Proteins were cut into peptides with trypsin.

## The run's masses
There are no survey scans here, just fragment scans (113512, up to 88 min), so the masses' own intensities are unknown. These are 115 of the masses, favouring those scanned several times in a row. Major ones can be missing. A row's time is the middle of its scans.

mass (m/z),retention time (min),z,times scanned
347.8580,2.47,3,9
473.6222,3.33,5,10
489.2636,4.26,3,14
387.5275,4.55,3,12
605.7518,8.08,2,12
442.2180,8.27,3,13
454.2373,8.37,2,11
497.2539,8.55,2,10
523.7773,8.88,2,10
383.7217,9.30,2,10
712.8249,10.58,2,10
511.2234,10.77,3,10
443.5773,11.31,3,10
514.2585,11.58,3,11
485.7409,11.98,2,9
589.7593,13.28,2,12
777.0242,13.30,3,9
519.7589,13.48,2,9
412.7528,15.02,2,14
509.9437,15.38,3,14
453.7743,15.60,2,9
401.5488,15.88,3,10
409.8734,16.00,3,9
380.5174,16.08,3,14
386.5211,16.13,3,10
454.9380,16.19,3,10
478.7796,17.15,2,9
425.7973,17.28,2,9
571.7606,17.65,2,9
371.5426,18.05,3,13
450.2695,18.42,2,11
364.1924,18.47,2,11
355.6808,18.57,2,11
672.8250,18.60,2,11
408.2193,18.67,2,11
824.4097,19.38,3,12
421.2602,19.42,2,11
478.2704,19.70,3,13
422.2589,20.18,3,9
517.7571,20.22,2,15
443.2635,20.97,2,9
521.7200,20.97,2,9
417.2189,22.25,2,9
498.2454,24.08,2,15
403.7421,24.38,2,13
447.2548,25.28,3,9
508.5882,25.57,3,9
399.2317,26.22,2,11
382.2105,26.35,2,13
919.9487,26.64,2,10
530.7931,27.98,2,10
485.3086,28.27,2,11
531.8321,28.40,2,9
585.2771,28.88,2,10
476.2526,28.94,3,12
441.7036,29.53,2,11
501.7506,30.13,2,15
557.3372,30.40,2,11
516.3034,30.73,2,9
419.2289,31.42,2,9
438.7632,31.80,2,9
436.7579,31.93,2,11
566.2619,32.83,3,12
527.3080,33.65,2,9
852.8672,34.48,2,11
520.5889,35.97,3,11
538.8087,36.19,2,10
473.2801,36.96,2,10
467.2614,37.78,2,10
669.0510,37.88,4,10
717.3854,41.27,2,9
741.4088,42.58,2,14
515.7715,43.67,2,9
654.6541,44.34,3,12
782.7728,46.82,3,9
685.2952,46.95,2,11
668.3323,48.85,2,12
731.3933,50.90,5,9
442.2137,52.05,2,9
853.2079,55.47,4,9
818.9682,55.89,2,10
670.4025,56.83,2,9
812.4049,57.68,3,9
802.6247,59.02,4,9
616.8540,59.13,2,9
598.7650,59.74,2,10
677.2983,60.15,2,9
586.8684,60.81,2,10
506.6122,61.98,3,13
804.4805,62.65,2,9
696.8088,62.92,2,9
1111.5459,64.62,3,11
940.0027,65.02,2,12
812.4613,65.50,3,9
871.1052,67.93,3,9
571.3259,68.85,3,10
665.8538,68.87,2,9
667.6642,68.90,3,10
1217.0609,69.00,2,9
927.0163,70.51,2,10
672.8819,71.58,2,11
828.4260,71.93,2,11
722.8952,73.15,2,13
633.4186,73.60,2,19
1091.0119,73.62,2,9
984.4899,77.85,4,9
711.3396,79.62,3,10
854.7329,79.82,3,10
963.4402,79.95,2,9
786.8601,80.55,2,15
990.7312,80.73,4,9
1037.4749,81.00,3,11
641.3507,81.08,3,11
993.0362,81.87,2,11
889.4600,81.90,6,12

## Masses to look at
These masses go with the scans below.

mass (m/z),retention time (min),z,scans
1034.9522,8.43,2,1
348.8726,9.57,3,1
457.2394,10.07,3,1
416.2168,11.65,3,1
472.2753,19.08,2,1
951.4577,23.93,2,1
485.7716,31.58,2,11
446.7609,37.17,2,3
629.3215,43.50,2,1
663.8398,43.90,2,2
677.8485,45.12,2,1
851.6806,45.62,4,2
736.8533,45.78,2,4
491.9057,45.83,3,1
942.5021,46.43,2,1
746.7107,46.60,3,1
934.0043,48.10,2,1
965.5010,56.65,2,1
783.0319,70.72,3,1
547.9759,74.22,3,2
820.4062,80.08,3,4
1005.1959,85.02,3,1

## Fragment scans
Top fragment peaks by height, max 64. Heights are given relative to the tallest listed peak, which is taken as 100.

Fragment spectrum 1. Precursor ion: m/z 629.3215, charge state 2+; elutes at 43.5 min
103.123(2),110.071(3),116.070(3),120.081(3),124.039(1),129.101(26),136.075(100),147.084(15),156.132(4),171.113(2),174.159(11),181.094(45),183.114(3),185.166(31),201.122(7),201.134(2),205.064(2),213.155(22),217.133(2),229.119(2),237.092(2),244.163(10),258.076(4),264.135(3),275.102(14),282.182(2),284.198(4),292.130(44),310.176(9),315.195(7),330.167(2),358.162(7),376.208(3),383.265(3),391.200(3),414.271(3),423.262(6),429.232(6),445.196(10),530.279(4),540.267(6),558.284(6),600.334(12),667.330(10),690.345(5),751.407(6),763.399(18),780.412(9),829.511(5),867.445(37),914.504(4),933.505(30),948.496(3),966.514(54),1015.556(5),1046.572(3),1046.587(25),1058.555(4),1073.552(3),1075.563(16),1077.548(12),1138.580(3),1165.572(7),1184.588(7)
Assignment: YQVSLEDLYK [99%]
Peak labels:
310.176	y2
423.262	y3
667.330	y5
780.412	y6
867.445	y7
966.514	y8
292.130	b2
391.200	b3
129.101	y1-H2O
948.496	y8-H2O
1077.548	y9-NH3
275.102	b2-NH3
264.135	a2
183.114	SL-H2O internal
201.122	SL internal
229.119	DL internal
330.167	SLE internal
358.162	LED internal
429.232	VSLE internal
445.196	SLED internal
136.075	immonium Y

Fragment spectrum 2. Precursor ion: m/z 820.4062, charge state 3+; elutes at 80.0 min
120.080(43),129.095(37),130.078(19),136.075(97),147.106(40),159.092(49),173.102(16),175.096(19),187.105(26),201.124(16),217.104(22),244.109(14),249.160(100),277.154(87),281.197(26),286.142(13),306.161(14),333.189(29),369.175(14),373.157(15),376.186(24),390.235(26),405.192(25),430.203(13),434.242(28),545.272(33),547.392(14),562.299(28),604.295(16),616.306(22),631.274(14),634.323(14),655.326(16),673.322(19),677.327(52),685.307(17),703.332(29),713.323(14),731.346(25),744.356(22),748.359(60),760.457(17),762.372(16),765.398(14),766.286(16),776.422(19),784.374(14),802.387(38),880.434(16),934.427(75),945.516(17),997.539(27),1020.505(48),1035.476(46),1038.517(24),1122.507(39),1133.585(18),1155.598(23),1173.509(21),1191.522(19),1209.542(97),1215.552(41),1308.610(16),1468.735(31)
Assignment: YLLFDLDGTLVSSTDAADQTWK [99%]
Peak labels:
333.189	y2
434.242	y3
562.299	y4
677.327	y5
748.359	y6
934.427	y8
1035.476	y9
1122.507	y10
1209.542	y11
1308.610	y12
277.154	b2
390.235	b3
1038.517	b9
545.272	y4-NH3
1191.522	y11-H2O
634.323	b5-H2O
1020.505	b9-H2O
1133.585	b10-H2O
249.160	a2
286.142	LDG internal
376.186	LFD internal
120.080	immonium F
136.075	immonium Y
159.092	immonium W

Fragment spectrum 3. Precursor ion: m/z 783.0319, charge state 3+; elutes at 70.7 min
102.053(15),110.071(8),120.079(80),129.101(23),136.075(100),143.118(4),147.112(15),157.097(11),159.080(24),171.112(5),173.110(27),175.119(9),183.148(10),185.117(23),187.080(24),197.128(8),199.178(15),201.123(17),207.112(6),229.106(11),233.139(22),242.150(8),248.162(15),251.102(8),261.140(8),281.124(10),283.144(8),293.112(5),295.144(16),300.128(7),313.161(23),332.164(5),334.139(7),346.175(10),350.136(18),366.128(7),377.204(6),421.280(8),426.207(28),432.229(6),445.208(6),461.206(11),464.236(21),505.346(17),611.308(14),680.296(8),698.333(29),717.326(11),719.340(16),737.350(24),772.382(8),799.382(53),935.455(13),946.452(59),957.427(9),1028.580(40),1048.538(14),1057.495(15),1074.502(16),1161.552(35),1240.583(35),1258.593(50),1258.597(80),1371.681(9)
Assignment: GEYFDYSLLPSQFTSFSETK at M+1 [99%]
Peak labels:
147.112	y1
248.162	y2
377.204	y3
464.236	y4
611.308	y5
698.333	y6
799.382	y7
946.452	y8
1074.502	y9
1161.552	y10
1258.597	y11
1371.681	y12
350.136	b3
129.101	y1-H2O
1057.495	y9-NH3
1240.583	y11-H2O
201.123	SL internal
251.102	YS internal
293.112	EY internal
366.128	DYS internal
120.079	immonium F
136.075	immonium Y

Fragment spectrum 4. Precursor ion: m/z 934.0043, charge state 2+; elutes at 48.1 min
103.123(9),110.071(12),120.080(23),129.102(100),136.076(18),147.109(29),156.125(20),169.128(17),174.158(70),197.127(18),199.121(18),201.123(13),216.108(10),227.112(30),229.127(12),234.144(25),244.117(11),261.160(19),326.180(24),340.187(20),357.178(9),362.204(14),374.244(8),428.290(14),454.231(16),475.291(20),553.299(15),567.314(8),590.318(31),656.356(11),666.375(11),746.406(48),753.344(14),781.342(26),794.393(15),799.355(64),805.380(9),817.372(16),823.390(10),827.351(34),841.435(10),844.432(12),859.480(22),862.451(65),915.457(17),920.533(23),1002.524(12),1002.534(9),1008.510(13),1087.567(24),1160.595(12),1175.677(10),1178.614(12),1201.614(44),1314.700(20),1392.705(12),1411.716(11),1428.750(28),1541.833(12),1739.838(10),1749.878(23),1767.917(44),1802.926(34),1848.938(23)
Assignment: VPELNLNNNLGVDLQSK [99%]
Peak labels:
234.144	y2
362.204	y3
475.291	y4
590.318	y5
746.406	y7
859.480	y8
1087.567	y10
1201.614	y11
1314.700	y12
1428.750	y13
1541.833	y14
1767.917	y16
197.127	b2
553.299	b5
666.375	b6
1008.510	b9
1178.614	b11
1392.705	b13
129.102	y1-H2O
1411.716	y13-NH3
1160.595	b11-H2O
340.187	PEL internal
357.178	ELN internal
454.231	PELN internal
567.314	PELNL internal

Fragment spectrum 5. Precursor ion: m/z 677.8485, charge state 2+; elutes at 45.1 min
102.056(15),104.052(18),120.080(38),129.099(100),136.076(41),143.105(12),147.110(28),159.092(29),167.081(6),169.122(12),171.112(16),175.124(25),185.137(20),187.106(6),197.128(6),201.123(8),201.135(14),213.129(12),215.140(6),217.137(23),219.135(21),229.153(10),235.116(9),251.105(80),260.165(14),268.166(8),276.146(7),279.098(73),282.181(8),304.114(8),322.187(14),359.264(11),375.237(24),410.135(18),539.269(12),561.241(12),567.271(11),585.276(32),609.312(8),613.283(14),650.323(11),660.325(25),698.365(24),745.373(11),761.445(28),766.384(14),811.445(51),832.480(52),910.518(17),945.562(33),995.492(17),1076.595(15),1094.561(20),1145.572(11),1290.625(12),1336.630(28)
Assignment: DYMLASESVVLK [90%]
Peak labels:
147.110	y1
359.264	y3
761.445	y7
832.480	y8
945.562	y9
1076.595	y10
279.098	b2
410.135	b3
251.105	a2
304.114	SES internal
102.056	immonium E
104.052	immonium M
136.076	immonium Y

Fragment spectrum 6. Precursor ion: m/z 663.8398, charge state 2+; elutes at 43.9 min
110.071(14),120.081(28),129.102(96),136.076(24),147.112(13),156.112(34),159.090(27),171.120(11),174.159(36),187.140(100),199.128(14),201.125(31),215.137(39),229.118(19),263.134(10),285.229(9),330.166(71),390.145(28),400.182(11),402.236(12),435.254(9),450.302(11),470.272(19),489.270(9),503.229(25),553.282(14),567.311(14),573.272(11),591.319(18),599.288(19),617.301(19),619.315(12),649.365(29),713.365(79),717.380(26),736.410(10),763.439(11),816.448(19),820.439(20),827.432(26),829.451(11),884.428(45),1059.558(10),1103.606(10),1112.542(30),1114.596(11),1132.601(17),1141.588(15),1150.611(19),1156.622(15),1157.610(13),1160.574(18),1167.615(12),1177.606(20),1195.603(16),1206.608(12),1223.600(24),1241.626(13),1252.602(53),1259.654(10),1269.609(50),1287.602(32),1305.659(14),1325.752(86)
Assignment: TLDIGNPILSM[Oxidation]H [99%]
Peak labels:
390.145	y3
503.229	y4
713.365	y6
884.428	y8
1112.542	y10
215.137	b2
330.166	b3
649.365	y6-CH4SO
400.182	DIGN internal
110.071	immonium H

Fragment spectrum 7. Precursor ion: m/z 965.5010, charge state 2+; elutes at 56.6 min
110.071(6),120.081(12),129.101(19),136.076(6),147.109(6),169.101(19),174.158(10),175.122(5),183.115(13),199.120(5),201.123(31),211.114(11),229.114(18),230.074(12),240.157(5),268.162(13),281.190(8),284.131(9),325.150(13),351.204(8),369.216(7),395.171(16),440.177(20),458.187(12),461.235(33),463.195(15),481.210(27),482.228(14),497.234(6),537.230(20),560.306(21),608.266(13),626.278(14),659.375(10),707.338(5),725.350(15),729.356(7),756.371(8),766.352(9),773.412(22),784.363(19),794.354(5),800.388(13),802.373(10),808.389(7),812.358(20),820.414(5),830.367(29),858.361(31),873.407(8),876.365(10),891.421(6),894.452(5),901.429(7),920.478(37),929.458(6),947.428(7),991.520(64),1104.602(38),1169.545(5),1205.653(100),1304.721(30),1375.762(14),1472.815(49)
Assignment: EVNDPAVTIAFNVVGQEK [99%]
Peak labels:
461.235	y4
560.306	y5
659.375	y6
773.412	y7
920.478	y8
991.520	y9
1104.602	y10
1205.653	y11
1304.721	y12
1375.762	y13
1472.815	y14
229.114	b2
458.187	b4
626.278	b6
725.350	b7
129.101	y1-H2O
325.150	b3-H2O
440.177	b4-H2O
537.230	b5-H2O
608.266	b6-H2O
707.338	b7-H2O
808.389	b8-H2O
201.123	a2
369.216	PAVT internal
120.081	immonium F

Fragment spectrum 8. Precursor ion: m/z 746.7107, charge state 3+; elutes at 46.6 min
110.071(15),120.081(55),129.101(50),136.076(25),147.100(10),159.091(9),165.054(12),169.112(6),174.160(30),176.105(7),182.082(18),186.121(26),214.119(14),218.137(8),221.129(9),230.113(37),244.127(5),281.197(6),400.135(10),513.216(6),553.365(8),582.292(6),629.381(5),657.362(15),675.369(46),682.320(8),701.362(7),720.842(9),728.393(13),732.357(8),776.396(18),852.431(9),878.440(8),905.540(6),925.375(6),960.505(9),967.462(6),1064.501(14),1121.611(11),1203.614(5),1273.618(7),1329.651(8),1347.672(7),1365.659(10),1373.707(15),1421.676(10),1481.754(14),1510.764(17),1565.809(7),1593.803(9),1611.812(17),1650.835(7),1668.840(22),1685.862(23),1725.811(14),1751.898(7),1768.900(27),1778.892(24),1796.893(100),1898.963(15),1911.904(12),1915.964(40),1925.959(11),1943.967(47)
Assignment: LREETFIANEGLHTGQFIY [99%]
Peak labels:
182.082	y1
776.396	b6
1203.614	b10
1373.707	b12
1510.764	b13
1611.812	b14
1668.840	b15
1796.893	b16
1943.967	b17
1593.803	b14-H2O
1650.835	b15-H2O
1778.892	b16-H2O
1925.959	b17-H2O
1768.900	a16
1915.964	a17
110.071	immonium H
120.081	immonium F
136.076	immonium Y

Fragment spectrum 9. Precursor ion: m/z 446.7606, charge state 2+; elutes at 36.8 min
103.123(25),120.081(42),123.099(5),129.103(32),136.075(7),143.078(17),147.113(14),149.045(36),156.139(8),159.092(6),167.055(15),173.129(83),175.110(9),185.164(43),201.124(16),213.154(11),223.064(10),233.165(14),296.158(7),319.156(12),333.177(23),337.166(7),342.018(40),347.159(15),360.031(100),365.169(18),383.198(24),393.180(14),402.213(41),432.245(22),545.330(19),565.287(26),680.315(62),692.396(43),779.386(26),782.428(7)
Assignment: SLFLVADK [99%]
Peak labels:
147.113	y1
333.177	y3
432.245	y4
545.330	y5
692.396	y6
201.124	b2
129.103	y1-H2O
173.129	a2
120.081	immonium F

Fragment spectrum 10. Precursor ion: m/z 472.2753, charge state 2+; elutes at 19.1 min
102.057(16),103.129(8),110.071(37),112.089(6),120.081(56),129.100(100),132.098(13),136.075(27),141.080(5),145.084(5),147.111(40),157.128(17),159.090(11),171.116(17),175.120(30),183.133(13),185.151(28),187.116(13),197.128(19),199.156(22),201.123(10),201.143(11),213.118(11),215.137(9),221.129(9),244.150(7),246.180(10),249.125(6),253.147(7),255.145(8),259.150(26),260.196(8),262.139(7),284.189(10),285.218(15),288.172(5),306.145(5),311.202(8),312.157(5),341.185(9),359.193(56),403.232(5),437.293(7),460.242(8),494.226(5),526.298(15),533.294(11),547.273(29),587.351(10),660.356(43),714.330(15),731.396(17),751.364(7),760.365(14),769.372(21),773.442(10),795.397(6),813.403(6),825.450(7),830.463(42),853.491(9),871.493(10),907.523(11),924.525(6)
Assignment: LGIISTPDK [99%]
Peak labels:
147.111	y1
262.139	y2
359.193	y3
460.242	y4
547.273	y5
660.356	y6
773.442	y7
830.463	y8
171.116	b2
341.185	y3-H2O

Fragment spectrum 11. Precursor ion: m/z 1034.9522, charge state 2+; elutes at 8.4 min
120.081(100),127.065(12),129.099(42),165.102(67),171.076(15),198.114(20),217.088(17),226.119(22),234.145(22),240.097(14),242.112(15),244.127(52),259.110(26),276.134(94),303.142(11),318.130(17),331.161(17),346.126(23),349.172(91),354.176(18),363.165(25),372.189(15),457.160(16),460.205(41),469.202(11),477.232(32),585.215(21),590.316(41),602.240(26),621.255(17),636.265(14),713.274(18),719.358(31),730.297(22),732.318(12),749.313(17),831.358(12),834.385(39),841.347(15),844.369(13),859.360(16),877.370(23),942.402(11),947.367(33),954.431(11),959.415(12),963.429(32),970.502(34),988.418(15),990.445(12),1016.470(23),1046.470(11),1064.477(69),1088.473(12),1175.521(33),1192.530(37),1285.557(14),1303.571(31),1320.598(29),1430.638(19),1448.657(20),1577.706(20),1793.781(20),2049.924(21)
Assignment: no peptide assigned

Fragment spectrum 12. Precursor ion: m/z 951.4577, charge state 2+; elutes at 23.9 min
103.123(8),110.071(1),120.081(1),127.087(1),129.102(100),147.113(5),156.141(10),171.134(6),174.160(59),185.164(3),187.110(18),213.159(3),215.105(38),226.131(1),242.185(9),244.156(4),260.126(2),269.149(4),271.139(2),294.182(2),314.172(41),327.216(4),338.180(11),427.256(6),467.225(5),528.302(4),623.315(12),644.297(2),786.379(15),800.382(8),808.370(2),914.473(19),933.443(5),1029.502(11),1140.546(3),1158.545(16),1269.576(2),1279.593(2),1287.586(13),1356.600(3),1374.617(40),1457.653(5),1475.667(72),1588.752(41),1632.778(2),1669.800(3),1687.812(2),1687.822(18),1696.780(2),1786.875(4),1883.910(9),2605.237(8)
Assignment: DVVITSEEDKYGVEYR [99%]
Peak labels:
338.180	y2
467.225	y3
623.315	y5
786.379	y6
914.473	y7
1029.502	y8
1158.545	y9
1287.586	y10
644.297	y10 2+
1374.617	y11
1475.667	y12
1588.752	y13
1687.822	y14
1786.875	y15
215.105	b2
314.172	b3
427.256	b4
528.302	b5
1269.576	y10-H2O
1356.600	y11-H2O
1457.653	y12-H2O
1669.800	y14-H2O
187.110	a2
185.164	VI-CO internal
213.159	VI internal

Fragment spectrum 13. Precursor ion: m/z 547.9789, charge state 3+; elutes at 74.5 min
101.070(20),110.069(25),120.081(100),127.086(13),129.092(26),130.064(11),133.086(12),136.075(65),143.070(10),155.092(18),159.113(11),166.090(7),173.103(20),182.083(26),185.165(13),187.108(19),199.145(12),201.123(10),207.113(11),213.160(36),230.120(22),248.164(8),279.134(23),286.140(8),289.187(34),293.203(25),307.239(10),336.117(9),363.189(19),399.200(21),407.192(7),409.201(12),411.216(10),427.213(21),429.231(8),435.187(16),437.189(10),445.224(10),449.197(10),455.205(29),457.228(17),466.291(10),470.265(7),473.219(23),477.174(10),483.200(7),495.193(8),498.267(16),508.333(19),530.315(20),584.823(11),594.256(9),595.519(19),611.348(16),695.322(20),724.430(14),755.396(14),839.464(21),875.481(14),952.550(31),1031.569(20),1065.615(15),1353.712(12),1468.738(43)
Assignment: FSTQLLLDILVHDK [50%]; else FSTQLLLDLLVHDK [50%]
These differ only by I and L, which have the same mass.
Peak labels, assuming the first:
399.200	y3
498.267	y4
611.348	y5
724.430	y6
839.464	y7
952.550	y8
1065.615	y9
1031.569	b9
207.113	a2
101.070	immonium Q
110.069	immonium H
120.081	immonium F

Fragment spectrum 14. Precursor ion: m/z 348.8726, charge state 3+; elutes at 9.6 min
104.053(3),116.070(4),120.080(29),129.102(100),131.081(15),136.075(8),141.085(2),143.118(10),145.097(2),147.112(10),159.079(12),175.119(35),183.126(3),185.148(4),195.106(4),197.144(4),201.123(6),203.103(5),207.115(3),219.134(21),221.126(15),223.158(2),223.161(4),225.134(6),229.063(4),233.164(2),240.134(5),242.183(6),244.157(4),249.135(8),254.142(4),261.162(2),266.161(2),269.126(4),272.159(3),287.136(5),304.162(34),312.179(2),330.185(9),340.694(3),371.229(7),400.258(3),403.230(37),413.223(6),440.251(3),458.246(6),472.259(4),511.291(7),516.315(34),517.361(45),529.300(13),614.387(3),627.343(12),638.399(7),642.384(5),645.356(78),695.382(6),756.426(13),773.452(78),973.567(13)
Assignment: ASIKEIVER [99%]
Peak labels:
175.119	y1
304.162	y2
403.230	y3
516.315	y4
645.356	y5
773.452	y6
973.567	y8
159.079	b2
272.159	b3
400.258	b4
529.300	b5
642.384	b6
371.229	b7 2+
287.136	y2-NH3
627.343	y5-H2O
756.426	y6-NH3
511.291	b5-H2O
131.081	a2
614.387	a6
201.123	SI internal

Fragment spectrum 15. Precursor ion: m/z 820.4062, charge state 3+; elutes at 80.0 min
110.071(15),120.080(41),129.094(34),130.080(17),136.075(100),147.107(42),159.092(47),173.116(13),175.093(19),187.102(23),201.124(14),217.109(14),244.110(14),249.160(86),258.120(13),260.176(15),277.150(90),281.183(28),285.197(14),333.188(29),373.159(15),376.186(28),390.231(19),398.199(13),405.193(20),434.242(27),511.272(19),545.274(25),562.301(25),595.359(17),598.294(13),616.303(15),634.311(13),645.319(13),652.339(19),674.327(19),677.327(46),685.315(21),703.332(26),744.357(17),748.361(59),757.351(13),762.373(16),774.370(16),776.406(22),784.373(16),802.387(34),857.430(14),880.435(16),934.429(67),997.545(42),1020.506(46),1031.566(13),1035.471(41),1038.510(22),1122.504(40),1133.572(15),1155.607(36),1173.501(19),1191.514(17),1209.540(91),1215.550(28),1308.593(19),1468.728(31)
The same precursor as scan 2 and at about the same time. The peaks in common include that scan's y4, y5, y6, y8, y9, y10, y11 and y12.
Assignment: YLLFDLDGTLVSSTDAADQTWK [99%]
Peak labels:
333.188	y2
434.242	y3
562.301	y4
677.327	y5
748.361	y6
934.429	y8
1035.471	y9
1122.504	y10
1209.540	y11
1308.593	y12
277.150	b2
390.231	b3
652.339	b5
880.435	b7
1038.510	b9
545.274	y4-NH3
802.387	y7-NH3
1191.514	y11-H2O
634.311	b5-H2O
1020.506	b9-H2O
1133.572	b10-H2O
249.160	a2
376.186	LFD internal
120.080	immonium F
136.075	immonium Y
159.092	immonium W

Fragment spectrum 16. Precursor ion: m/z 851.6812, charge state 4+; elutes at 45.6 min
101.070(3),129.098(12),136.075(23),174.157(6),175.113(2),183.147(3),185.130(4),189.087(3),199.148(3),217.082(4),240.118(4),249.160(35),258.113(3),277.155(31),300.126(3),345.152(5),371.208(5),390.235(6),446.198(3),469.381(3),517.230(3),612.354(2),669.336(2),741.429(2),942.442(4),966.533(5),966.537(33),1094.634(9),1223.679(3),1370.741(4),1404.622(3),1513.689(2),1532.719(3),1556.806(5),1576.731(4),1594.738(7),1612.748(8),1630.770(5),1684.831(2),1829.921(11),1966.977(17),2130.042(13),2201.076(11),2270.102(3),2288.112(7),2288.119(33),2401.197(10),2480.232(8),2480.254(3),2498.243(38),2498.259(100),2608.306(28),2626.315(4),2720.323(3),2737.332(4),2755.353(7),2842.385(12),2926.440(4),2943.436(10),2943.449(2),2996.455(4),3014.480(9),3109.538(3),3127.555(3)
Assignment: YLIATSEQPISAYHSGEWFEKPQEQLPVR [99%]
Peak labels:
741.429	y6
966.537	y8
1094.634	y9
1223.679	y10
1370.741	y11
1829.921	y15
1966.977	y16
2130.042	y17
2201.076	y18
2288.112	y19
2401.197	y20
2498.243	y21
2626.315	y22
2755.353	y23
2842.385	y24
2943.436	y25
3014.480	y26
3127.555	y27
277.155	b2
390.235	b3
2270.102	y19-H2O
2480.232	y21-H2O
2608.306	y22-H2O
2737.332	y23-H2O
2996.455	y26-H2O
3109.538	y27-H2O
249.160	a2
185.130	IA internal
189.087	TS internal
217.082	SE internal
669.336	PISAYH internal
101.070	immonium Q
136.075	immonium Y

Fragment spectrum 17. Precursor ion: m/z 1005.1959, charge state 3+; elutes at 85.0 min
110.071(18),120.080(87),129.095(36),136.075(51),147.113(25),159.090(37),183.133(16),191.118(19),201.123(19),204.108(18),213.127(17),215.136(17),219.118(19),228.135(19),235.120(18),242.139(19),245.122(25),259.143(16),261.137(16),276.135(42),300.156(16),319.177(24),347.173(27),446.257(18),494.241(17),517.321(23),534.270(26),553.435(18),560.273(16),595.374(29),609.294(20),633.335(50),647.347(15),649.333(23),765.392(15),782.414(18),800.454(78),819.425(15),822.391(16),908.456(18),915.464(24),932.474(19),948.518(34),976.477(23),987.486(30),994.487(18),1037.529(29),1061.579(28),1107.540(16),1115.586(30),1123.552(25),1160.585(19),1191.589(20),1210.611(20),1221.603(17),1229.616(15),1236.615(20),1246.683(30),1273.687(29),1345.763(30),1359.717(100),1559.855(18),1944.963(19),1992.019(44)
Assignment: AFGAYVIWIPHVEAVPFISDPSGILEGK at M+1 [90%]
Peak labels:
147.113	y1
446.257	y4
800.454	y8
915.464	y9
1115.586	y11
1359.717	y13
1992.019	y19
276.135	b3
347.173	b4
609.294	b6
908.456	b8
191.118	a2
300.156	VEA internal
633.335	PHVEAV internal
110.071	immonium H
120.080	immonium F
136.075	immonium Y
159.090	immonium W

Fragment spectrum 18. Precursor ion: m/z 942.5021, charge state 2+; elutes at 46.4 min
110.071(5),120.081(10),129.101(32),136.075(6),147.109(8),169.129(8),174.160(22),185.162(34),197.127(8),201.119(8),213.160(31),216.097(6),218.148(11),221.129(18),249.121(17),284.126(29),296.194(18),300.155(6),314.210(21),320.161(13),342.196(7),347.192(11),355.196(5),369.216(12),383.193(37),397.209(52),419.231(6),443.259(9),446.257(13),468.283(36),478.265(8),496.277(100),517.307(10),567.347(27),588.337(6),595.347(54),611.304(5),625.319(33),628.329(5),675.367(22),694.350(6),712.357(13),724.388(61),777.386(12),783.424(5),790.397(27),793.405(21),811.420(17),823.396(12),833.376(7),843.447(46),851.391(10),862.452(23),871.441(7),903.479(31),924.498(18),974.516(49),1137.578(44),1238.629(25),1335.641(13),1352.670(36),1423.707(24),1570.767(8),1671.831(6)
Assignment: IVTFANTYALDSAAVEAK [90%]
Peak labels:
218.148	y2
347.192	y3
446.257	y4
588.337	y6
675.367	y7
790.397	y8
903.479	y9
974.516	y10
1137.578	y11
1238.629	y12
1352.670	y13
1423.707	y14
712.357	y14 2+
1570.767	y15
1671.831	y16
213.160	b2
314.210	b3
129.101	y1-H2O
611.304	y12-NH3 2+
1335.641	y13-NH3
777.386	y15-NH3 2+
296.194	b3-H2O
300.155	ALD internal
320.161	TFA internal
419.231	VTFA internal
120.081	immonium F
136.075	immonium Y

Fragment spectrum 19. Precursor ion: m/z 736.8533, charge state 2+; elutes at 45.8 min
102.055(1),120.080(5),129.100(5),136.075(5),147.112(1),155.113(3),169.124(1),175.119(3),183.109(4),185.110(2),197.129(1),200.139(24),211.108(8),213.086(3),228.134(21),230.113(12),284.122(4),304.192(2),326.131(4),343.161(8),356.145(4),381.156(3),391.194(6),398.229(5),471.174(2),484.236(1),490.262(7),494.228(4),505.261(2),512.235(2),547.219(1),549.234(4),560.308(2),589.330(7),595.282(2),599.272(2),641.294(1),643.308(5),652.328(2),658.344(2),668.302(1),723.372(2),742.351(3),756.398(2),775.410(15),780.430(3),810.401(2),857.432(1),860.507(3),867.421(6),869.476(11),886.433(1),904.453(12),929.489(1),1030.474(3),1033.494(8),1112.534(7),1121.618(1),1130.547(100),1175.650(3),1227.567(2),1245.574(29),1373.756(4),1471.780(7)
Assignment: NLDPEEWVVSER [99%]
Peak labels:
175.119	y1
391.194	y3
490.262	y4
589.330	y5
775.410	y6
904.453	y7
1033.494	y8
1130.547	y9
1245.574	y10
228.134	b2
343.161	b3
1112.534	y9-H2O
1227.567	y10-H2O
211.108	b2-NH3
200.139	a2
213.086	DP internal
356.145	PEE internal
471.174	DPEE internal
641.294	PEEWV internal
102.055	immonium E

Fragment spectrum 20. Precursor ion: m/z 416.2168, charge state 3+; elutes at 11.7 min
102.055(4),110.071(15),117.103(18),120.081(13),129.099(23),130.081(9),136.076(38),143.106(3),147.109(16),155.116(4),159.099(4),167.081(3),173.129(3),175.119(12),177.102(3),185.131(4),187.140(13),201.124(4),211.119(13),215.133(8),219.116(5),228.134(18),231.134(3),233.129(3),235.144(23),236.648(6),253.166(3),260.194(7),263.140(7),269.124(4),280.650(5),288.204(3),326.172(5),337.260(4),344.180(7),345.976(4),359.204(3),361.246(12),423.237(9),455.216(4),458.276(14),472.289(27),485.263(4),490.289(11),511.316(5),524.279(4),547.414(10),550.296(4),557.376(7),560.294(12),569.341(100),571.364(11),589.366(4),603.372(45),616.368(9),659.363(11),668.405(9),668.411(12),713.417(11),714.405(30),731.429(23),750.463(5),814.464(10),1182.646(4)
Assignment: M[Oxidation]VNNIVHTFR [75%]
Peak labels:
175.119	y1
423.237	y3
560.294	y4
280.650	y4 2+
659.363	y5
524.279	b5-CH4SO
219.116	a2
110.071	immonium H
120.081	immonium F

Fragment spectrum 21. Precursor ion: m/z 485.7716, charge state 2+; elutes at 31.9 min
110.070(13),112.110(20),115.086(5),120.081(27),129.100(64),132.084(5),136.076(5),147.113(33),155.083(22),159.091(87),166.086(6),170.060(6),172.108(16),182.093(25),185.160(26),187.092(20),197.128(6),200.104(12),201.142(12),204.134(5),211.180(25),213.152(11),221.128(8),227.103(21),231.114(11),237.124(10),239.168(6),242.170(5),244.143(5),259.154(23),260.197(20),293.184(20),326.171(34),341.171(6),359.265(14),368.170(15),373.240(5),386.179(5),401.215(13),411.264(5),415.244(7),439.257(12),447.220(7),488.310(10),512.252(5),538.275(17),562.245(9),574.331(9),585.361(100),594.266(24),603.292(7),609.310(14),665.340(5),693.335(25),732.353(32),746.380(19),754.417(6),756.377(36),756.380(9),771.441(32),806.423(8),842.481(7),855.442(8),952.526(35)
Assignment: QAWPEVLK [99%]
Peak labels:
147.113	y1
260.197	y2
359.265	y3
488.310	y4
585.361	y5
293.184	y5 2+
771.441	y6
842.481	y7
200.104	b2
386.179	b3
754.417	y6-NH3
182.093	b2-H2O
368.170	b3-H2O
594.266	b5-H2O
693.335	b6-H2O
806.423	b7-H2O
172.108	a2
227.103	PE internal
326.171	PEV internal
439.257	PEVL internal
512.252	WPEV internal
159.091	immonium W

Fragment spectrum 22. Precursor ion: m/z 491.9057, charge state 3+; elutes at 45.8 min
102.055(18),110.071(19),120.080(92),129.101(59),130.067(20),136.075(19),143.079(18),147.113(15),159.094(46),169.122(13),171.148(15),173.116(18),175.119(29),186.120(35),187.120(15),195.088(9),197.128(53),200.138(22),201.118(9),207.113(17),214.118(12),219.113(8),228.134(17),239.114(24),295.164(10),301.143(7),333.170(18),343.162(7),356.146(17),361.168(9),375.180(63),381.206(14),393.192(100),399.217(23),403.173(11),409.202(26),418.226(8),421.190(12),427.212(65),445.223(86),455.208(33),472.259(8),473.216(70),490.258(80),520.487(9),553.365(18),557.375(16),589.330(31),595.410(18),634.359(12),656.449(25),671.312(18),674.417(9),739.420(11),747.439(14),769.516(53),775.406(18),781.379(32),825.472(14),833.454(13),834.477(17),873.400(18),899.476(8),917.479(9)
Assignment: NLDPEEWVVSER at M+1 [99%]
Peak labels:
175.119	y1
490.258	y4
589.330	y5
295.164	y5 2+
775.406	y6
228.134	b2
343.162	b3
472.259	y4-H2O
671.312	y11-NH3 2+
200.138	a2
102.055	immonium E
159.094	immonium W

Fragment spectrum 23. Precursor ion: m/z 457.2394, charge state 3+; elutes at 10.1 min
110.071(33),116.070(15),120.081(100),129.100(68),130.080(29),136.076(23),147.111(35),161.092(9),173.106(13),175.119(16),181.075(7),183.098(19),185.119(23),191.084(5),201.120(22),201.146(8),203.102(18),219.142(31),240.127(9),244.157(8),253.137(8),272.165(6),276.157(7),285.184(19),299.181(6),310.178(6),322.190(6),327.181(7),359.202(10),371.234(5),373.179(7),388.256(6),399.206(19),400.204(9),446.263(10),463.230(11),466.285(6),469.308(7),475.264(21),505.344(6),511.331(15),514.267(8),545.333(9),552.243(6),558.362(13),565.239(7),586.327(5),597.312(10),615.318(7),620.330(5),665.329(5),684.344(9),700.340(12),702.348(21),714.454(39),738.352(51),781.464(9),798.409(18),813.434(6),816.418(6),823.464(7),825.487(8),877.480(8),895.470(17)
Assignment: unassigned

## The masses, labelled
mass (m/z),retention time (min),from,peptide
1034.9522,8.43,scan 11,unknown
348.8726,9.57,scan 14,ASIKEIVER
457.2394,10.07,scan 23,unknown
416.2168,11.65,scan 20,M[Oxidation]VNNIVHTFR (uncertain)
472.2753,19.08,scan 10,LGIISTPDK
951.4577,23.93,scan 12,DVVITSEEDKYGVEYR
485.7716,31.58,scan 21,QAWPEVLK
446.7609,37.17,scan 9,SLFLVADK
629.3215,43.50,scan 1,YQVSLEDLYK
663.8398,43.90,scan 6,TLDIGNPILSM[Oxidation]H
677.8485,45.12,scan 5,DYMLASESVVLK
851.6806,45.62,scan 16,YLIATSEQPISAYHSGEWFEKPQEQLPVR
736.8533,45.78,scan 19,NLDPEEWVVSER
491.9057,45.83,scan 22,NLDPEEWVVSER at M+1
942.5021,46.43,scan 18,IVTFANTYALDSAAVEAK
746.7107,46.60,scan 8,LREETFIANEGLHTGQFIY
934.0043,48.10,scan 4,VPELNLNNNLGVDLQSK
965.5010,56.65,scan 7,EVNDPAVTIAFNVVGQEK
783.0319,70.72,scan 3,GEYFDYSLLPSQFTSFSETK at M+1
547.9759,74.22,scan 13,FSTQLLLDILVHDK (I or L uncertain)
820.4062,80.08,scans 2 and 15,YLLFDLDGTLVSSTDAADQTWK
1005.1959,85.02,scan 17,AFGAYVIWIPHVEAVPFISDPSGILEGK at M+1